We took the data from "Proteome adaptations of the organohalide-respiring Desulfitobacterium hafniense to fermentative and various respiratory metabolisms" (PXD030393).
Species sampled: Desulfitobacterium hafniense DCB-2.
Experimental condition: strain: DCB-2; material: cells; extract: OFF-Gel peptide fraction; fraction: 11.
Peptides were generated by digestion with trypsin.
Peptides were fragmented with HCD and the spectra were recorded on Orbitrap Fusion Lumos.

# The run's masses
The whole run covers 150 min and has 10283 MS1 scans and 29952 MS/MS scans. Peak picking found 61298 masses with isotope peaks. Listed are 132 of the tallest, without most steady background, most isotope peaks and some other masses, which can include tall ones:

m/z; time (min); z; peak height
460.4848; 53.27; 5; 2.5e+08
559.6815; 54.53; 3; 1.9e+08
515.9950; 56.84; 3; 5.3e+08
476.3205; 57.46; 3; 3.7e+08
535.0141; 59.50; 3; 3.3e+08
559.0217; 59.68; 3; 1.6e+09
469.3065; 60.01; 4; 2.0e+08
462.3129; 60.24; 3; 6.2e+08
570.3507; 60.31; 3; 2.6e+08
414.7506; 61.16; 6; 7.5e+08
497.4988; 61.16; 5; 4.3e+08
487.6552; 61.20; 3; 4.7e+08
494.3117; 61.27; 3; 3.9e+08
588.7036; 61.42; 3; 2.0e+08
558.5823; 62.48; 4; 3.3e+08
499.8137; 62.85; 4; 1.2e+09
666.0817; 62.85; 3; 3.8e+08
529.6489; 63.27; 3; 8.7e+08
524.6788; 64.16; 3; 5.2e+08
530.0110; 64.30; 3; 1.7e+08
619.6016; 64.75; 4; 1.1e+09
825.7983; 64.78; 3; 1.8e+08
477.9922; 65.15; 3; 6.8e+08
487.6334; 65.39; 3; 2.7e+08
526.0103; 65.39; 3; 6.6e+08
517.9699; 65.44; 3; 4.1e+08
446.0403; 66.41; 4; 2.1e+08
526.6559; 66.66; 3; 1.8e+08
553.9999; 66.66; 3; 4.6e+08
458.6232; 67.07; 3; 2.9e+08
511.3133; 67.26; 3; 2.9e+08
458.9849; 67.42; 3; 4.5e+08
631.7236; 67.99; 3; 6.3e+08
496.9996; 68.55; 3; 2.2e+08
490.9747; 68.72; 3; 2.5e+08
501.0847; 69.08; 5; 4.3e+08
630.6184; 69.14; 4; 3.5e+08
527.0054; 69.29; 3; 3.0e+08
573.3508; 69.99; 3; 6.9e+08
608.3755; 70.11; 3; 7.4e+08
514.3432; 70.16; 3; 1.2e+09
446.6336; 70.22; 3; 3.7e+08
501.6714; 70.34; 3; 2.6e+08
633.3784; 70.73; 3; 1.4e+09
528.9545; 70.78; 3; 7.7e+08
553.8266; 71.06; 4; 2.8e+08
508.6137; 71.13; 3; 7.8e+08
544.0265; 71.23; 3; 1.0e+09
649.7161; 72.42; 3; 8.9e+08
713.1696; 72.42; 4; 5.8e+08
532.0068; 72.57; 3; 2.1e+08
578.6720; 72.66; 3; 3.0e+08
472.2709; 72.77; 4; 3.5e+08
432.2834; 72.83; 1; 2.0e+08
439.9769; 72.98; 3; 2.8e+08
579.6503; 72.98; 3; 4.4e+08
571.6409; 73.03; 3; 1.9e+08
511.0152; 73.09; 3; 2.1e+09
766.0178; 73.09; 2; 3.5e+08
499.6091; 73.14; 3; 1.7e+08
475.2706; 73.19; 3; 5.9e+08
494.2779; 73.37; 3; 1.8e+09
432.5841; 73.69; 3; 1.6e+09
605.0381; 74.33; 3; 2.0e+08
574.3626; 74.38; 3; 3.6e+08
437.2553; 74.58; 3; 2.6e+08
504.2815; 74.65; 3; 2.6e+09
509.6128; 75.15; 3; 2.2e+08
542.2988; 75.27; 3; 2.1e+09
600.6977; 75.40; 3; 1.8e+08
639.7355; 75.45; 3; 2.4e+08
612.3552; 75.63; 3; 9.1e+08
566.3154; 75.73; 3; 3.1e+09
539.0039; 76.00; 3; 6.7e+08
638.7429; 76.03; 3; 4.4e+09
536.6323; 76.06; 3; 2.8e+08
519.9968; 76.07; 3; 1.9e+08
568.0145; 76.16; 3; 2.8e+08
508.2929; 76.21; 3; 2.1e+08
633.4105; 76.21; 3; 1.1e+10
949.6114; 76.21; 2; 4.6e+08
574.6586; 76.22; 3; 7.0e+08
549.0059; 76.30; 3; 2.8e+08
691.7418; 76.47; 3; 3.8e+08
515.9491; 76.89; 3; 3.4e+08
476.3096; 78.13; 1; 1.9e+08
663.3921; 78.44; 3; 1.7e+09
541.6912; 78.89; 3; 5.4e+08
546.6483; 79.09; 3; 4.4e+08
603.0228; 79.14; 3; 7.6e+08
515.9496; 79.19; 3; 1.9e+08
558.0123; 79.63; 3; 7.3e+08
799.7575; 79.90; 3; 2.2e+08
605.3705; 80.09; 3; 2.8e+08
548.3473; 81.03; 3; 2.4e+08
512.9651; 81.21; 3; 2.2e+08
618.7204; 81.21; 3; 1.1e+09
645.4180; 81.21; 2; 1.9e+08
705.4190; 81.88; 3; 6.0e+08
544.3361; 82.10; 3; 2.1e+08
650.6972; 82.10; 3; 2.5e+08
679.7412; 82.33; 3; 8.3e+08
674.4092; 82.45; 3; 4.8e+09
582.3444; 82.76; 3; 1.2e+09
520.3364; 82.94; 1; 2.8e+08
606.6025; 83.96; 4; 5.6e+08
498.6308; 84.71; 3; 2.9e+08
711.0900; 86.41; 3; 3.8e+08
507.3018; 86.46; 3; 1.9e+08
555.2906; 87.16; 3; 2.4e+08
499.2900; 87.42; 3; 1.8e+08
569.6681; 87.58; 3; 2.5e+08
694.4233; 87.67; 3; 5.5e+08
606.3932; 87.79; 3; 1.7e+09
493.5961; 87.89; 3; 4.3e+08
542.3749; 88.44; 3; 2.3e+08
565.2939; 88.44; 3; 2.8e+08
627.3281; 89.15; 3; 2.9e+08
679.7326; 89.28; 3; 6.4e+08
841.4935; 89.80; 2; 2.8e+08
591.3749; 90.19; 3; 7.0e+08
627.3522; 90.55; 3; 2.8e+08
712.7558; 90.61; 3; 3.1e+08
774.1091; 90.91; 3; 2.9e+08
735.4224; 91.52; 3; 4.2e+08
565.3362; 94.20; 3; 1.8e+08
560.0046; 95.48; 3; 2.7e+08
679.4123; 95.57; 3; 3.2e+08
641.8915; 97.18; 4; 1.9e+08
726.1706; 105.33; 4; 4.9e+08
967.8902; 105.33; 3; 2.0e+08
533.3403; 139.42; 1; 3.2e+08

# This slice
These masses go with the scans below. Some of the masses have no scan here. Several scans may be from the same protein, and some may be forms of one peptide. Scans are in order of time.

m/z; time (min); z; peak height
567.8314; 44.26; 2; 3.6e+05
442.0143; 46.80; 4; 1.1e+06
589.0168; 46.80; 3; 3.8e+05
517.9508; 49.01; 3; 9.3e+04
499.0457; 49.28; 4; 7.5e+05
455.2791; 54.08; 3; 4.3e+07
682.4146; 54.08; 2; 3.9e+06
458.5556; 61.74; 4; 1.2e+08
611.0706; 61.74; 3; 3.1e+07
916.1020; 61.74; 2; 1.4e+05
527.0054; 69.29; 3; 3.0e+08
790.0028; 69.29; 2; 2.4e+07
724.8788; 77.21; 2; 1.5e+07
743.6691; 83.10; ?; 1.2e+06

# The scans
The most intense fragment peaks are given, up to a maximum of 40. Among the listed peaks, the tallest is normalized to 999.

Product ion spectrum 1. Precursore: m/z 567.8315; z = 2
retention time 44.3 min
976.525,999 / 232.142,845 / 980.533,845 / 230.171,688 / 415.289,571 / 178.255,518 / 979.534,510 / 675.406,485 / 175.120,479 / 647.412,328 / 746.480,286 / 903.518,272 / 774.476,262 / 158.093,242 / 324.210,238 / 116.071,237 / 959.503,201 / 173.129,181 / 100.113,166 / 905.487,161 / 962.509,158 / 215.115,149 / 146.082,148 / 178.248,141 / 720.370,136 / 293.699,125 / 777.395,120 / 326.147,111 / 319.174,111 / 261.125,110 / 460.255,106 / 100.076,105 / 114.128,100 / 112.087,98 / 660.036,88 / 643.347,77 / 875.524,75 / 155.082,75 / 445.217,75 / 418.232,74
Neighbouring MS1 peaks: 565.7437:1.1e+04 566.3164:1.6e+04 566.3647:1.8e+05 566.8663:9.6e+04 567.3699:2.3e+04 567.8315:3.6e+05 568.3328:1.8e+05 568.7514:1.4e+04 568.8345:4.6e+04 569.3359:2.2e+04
Assignment: K[TMT6plex]GPYVEGR
How sure: weak, 60%
Could also be: [TMT6plex]-KGPYVEGR (very weak, 25%); something else (very weak, 15%)
Too few site-determining ions to place the modification firmly.
Source protein: Small ribosomal subunit protein uS19 (rpsS, B8G1X0)
Fragment matches under the best match: 112.087 immonium R-NH3, 158.093 y1-NH3, 175.120 y1, 215.115 y2-NH3, 230.171 cleaved tag, 232.142 y2, 415.289 b2, 460.255 y4, 647.412 a4, 675.406 b4, 720.370 y6, 746.480 a5, 774.476 b5, 777.395 y7, 875.524 a6, 903.518 b6

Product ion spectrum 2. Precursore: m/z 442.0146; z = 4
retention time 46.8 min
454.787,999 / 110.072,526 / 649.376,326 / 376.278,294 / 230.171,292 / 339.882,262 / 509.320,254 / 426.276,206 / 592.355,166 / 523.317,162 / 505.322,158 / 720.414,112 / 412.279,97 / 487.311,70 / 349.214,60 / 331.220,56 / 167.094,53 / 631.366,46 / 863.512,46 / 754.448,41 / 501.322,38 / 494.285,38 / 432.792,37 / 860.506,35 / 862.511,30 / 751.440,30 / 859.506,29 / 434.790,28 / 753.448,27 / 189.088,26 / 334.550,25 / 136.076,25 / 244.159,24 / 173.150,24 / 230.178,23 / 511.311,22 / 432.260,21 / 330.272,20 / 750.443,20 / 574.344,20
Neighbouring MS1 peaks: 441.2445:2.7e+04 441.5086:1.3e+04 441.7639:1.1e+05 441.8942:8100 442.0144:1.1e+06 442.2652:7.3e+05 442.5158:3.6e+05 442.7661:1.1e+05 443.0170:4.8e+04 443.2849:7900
Assignment: [TMT6plex]-TYK[TMT6plex]GHAGSEK[TMT6plex]
How sure: very strong, 99%
Source protein: Small ribosomal subunit protein uS19 (rpsS, B8G1X0)
Fragment matches: 110.072 immonium H, 136.076 immonium Y, 230.171 cleaved tag, 244.159 y2-H2O 2+, 331.220 b1, 349.214 b5 3+, 376.278 y1, 426.276 b3 2+, 454.787 b4 2+, 487.311 y2-H2O, 494.285 b2, 505.322 y2, 523.317 b5 2+, 574.344 y3-H2O, 592.355 y3, 631.366 y4-H2O, 649.376 y4, 720.414 y5

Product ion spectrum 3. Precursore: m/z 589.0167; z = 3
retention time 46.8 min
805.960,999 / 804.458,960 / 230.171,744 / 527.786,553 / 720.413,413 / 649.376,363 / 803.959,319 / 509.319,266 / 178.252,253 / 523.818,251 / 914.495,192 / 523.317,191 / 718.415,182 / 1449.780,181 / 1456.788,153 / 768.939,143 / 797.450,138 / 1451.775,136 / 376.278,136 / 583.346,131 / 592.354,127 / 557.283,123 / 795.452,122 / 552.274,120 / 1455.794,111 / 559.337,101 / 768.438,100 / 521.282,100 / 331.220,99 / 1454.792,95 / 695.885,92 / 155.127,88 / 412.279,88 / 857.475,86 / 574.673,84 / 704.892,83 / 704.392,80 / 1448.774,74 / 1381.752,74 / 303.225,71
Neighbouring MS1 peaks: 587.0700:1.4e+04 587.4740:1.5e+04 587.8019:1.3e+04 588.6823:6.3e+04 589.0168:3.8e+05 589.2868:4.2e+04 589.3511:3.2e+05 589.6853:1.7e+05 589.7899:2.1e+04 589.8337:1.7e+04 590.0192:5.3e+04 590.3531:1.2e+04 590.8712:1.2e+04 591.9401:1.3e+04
Same neutral mass as scan 2, in a different charge state and at about the same time. The peaks in common include that scan's b1, b5 2+, y1, y3, y4 and y5.
Assignment: [TMT6plex]-TYK[TMT6plex]GHAGSEK[TMT6plex]
How sure: very strong, 99%
Source protein: Small ribosomal subunit protein uS19 (rpsS, B8G1X0)
Fragment matches: 230.171 cleaved tag, 303.225 a1, 331.220 b1, 376.278 y1, 523.317 b5 2+, 523.818 b5 2+ M+1, 592.354 y3, 649.376 y4, 720.413 y5, 857.475 y6, 914.495 y7

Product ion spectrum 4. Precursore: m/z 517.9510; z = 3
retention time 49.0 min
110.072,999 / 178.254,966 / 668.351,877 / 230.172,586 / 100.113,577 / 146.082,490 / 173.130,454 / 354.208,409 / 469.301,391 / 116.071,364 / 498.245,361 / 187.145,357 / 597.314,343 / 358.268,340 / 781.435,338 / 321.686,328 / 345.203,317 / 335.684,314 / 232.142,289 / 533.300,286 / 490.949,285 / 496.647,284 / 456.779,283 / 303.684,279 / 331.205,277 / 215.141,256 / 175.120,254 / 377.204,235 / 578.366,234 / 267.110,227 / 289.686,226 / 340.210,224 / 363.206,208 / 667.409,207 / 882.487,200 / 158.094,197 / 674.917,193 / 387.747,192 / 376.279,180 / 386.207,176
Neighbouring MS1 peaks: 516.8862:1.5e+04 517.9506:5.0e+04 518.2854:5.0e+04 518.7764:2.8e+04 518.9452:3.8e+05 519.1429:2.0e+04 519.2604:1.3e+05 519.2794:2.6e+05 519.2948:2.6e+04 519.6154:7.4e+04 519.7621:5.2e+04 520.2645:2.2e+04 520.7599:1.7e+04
Assignment: [TMT6plex]-M[Oxidation]VGHTIAVHEGR
How sure: very strong, 99%
Source protein: Small ribosomal subunit protein uS19 (rpsS, B8G1X0)
Fragment matches: 110.072 immonium H, 158.094 y1-NH3, 175.120 y1, 230.172 cleaved tag, 232.142 y2, 335.684 b4 2+, 377.204 b1, 386.207 b5 2+, 469.301 b3-CH4SO, 498.245 y4, 533.300 b3, 597.314 y5, 668.351 y6, 781.435 y7, 882.487 y8

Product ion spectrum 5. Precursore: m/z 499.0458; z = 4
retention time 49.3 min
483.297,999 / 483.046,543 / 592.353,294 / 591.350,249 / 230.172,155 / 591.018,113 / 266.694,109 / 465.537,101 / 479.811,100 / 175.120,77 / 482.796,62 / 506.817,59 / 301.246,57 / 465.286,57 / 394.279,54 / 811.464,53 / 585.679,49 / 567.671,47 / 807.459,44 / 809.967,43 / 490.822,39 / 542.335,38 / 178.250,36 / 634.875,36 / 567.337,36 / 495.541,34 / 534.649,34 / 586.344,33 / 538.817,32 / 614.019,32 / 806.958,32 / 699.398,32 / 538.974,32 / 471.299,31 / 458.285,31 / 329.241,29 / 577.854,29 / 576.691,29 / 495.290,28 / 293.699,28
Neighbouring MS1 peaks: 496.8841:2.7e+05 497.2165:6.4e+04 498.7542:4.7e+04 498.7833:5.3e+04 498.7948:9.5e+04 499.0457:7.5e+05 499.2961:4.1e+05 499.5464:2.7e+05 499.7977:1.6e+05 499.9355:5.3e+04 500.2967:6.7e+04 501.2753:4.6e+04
Assignment: [TMT6plex]-VEK[TMT6plex]M[Oxidation]NAANEK[TMT6plex]R
How sure: moderate, 65%
Could also be: something else (very weak, 35%)
Source protein: Small ribosomal subunit protein uS19 (rpsS, B8G1X0), if the peptide is right
Fragment matches: 175.120 y1, 230.172 cleaved tag, 266.694 y2 2+, 301.246 a1, 329.241 b1, 458.285 b2, 483.046 p-CH4SO 4+, 483.297 p-CH4SO 4+ M+1, 538.817 b5 2+

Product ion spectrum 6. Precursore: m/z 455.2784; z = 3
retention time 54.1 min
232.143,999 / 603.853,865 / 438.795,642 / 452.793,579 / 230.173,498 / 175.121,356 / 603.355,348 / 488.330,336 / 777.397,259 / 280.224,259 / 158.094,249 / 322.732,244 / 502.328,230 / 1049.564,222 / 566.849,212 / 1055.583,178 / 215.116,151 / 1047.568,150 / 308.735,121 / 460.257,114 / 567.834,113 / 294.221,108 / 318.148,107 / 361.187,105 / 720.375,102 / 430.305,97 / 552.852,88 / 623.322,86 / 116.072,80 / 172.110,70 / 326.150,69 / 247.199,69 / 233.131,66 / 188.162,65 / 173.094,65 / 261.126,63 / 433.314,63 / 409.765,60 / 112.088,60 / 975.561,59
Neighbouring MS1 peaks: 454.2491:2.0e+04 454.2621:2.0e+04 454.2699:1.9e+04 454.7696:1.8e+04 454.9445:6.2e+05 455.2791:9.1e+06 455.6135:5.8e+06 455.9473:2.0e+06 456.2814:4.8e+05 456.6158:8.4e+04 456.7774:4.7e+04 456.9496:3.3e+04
Assignment: [TMT6plex]-K[TMT6plex]GPYVEGR
How sure: very strong, 99%
Source protein: Small ribosomal subunit protein uS19 (rpsS, B8G1X0)
Fragment matches: 112.088 immonium R-NH3, 158.094 y1-NH3, 175.121 y1, 215.116 y2-NH3, 230.173 cleaved tag, 232.143 y2, 233.131 PY-CO internal, 261.126 PY internal, 294.221 b1 2+, 318.148 GPY internal, 322.732 b2 2+, 361.187 y3, 452.793 b4 2+, 460.257 y4, 502.328 b5 2+, 566.849 b6 2+, 623.322 y5, 720.375 y6, 777.397 y7

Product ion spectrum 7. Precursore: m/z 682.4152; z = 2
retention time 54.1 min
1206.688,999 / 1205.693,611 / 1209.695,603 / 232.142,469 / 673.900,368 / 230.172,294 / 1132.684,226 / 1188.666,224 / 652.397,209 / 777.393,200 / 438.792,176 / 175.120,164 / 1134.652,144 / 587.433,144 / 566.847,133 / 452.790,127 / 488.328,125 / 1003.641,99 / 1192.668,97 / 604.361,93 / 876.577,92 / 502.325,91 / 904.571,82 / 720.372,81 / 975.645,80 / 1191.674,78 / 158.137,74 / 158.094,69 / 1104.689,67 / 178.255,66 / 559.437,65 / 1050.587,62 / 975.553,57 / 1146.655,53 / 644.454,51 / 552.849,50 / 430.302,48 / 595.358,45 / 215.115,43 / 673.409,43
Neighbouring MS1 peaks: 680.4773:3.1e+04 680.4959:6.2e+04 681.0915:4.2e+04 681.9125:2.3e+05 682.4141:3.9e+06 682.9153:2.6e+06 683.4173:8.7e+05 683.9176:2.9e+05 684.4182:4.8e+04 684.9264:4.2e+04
Same neutral mass as scan 6, in a different charge state and at about the same time. The peaks in common include scan 6's b4 2+, b5 2+, b6 2+, y1, y2, y6 and y7.
Assignment: [TMT6plex]-K[TMT6plex]GPYVEGR
How sure: very strong, 99%
Source protein: Small ribosomal subunit protein uS19 (rpsS, B8G1X0)
Fragment matches: 158.094 y1-NH3, 175.120 y1, 215.115 y2-NH3, 230.172 cleaved tag, 232.142 y2, 452.790 b4 2+, 502.325 b5 2+, 559.437 a1, 566.847 b6 2+, 587.433 b1, 595.358 b7 2+, 644.454 b2, 673.409 p-H2O 2+, 673.900 p-NH3 2+, 720.372 y6, 777.393 y7, 876.577 a4, 904.571 b4, 975.645 a5, 1003.641 b5, 1104.689 a6, 1132.684 b6

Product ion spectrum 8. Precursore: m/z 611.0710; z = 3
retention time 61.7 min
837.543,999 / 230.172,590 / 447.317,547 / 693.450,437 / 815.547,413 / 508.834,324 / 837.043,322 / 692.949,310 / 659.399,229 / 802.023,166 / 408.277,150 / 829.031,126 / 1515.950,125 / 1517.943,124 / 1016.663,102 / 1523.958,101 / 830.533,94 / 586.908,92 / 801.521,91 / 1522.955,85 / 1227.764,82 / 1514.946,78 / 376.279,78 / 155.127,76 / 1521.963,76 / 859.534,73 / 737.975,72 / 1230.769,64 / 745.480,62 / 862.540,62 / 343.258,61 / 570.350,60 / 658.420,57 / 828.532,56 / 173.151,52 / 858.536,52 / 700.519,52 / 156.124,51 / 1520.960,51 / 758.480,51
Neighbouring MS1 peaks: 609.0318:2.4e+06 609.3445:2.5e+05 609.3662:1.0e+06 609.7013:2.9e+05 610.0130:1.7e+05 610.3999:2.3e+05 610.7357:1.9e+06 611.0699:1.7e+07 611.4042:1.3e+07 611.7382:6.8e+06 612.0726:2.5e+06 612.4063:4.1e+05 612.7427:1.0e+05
Assignment: [TMT6plex]-LK[TMT6plex]DK[TMT6plex]PDAK[TMT6plex]
How sure: very strong, 99%
Source protein: Formate--tetrahydrofolate ligase 1 (fhs1, Q251P8)
Fragment matches: 230.172 cleaved tag, 343.258 b1, 376.279 y1, 408.277 b3 2+, 447.317 y2, 508.834 y5 2+, 570.350 DK[TMT6plex]P internal, 586.908 b4 2+, 659.399 y4, 692.949 b6 2+, 693.450 b6 2+ M+1, 700.519 b2, 815.547 b3, 1016.663 y5

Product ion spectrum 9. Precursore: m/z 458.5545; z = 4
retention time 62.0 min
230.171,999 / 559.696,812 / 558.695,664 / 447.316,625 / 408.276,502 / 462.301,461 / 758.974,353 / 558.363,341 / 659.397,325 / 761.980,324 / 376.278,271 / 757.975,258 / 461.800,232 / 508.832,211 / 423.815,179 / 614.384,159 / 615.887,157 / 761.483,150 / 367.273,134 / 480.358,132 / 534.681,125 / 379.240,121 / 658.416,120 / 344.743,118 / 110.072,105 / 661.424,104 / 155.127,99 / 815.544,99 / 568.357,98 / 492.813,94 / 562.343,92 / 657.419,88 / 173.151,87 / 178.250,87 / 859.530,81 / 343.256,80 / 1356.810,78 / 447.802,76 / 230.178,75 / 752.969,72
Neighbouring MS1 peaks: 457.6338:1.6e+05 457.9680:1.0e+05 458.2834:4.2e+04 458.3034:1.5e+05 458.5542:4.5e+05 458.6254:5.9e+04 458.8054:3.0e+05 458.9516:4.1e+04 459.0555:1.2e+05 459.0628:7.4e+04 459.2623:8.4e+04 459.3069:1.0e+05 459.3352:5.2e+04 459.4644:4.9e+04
Same neutral mass as scan 8, at another charge and at about the same time. The peaks in common include that scan's b1, b3, b3 2+, y1, y2, y4 and y5 2+.
Assignment: [TMT6plex]-LK[TMT6plex]DK[TMT6plex]PDAK[TMT6plex]
How sure: very strong, 99%
Source protein: Formate--tetrahydrofolate ligase 1 (fhs1, Q251P8)
Fragment matches: 230.171 cleaved tag, 343.256 b1, 376.278 y1, 408.276 b3 2+, 447.316 y2, 462.301 b6 3+, 508.832 y5 2+, 562.343 y3, 659.397 y4, 815.544 b3

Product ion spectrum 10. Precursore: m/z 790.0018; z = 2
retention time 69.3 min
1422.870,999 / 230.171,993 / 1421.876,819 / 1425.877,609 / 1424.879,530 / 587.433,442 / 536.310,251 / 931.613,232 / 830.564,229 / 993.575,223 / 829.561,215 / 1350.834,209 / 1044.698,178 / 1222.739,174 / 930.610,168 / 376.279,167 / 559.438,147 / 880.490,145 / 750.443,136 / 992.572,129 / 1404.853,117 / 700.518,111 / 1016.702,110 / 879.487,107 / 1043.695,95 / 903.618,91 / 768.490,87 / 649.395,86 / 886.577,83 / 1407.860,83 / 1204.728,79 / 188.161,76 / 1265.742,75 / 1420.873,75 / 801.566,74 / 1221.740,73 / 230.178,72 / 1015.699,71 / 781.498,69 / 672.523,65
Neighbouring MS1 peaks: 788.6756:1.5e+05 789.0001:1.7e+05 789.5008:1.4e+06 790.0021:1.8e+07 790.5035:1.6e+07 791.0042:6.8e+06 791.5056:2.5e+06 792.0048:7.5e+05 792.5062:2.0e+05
Assignment: [TMT6plex]-K[TMT6plex]IETIC[Carbamidomethyl]K[TMT6plex]
How sure: very strong, 99%
Source protein: Formate--tetrahydrofolate ligase 1 (fhs1, Q251P8)
Fragment matches: 230.171 cleaved tag, 376.279 y1, 536.310 y2, 559.438 a1, 587.433 b1, 649.395 y3, 672.523 a2, 700.518 b2, 750.443 y4, 801.566 a3, 829.561 b3, 830.564 b3 M+1, 879.487 y5, 930.610 b4, 992.572 y6, 1015.699 a5, 1043.695 b5

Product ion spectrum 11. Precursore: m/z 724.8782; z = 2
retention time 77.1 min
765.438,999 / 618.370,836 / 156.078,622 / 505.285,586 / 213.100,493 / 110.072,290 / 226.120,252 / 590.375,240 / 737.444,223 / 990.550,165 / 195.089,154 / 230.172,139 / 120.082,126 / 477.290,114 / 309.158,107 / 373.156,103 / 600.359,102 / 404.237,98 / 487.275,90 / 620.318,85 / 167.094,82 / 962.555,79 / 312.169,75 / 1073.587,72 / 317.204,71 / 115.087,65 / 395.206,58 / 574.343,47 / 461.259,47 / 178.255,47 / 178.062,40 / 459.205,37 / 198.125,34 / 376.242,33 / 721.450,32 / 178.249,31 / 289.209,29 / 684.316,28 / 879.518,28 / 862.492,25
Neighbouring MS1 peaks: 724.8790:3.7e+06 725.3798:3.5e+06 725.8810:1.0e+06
Assignment: [TMT6plex]-SSTIFPQM[Oxidation]VGH
How sure: very strong, 99%
Source protein: Small ribosomal subunit protein uS19 (rpsS, B8G1X0)
Fragment matches: 110.072 immonium H, 120.082 immonium F, 156.078 y1, 195.089 y2-H2O, 198.125 PQ-CO internal, 213.100 y2, 226.120 PQ internal, 230.172 cleaved tag, 289.209 a1, 312.169 y3, 317.204 b1, 373.156 PQM[Oxidation] internal, 376.242 a2, 395.206 y4-CH4SO, 404.237 b2, 459.205 y4, 477.290 a3, 487.275 b3-H2O, 505.285 b3, 590.375 a4, 600.359 b4-H2O, 618.370 b4, 620.318 y6-CH4SO, 684.316 y6, 737.444 a5, 765.438 b5, 862.492 b6, 962.555 a7, 990.550 b7, 1073.587 b8-CH4SO

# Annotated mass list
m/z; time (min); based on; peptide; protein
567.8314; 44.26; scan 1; K[TMT6plex]GPYVEGR (site uncertain); rpsS
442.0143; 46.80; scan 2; [TMT6plex]-TYK[TMT6plex]GHAGSEK[TMT6plex]; rpsS
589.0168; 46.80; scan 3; [TMT6plex]-TYK[TMT6plex]GHAGSEK[TMT6plex]; rpsS
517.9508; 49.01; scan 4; [TMT6plex]-M[Oxidation]VGHTIAVHEGR; rpsS
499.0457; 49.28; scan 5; [TMT6plex]-VEK[TMT6plex]M[Oxidation]NAANEK[TMT6plex]R (uncertain); rpsS, if the peptide is right
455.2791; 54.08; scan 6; [TMT6plex]-K[TMT6plex]GPYVEGR; rpsS
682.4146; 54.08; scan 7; [TMT6plex]-K[TMT6plex]GPYVEGR; rpsS
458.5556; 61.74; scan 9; [TMT6plex]-LK[TMT6plex]DK[TMT6plex]PDAK[TMT6plex]; fhs1
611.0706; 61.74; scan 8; [TMT6plex]-LK[TMT6plex]DK[TMT6plex]PDAK[TMT6plex]; fhs1
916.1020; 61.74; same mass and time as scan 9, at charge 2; [TMT6plex]-LK[TMT6plex]DK[TMT6plex]PDAK[TMT6plex]; fhs1
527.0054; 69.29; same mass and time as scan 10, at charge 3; [TMT6plex]-K[TMT6plex]IETIC[Carbamidomethyl]K[TMT6plex]; fhs1
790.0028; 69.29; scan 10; [TMT6plex]-K[TMT6plex]IETIC[Carbamidomethyl]K[TMT6plex]; fhs1
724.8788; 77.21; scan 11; [TMT6plex]-SSTIFPQM[Oxidation]VGH; rpsS
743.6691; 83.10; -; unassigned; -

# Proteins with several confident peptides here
- Scans 1, 2, 3, 4, 6, 7 and 11: 4 peptides of Small ribosomal subunit protein uS19 (rpsS, B8G1X0). These scans cover residues 7-14, 37-55 and 79-88 of its 93 residues. Scan 5 may belong here too.
- Scans 8, 9 and 10: 2 peptides of Formate--tetrahydrofolate ligase 1 (fhs1, Q251P8). These scans cover residues 48-55 and 447-453 of its 556 residues.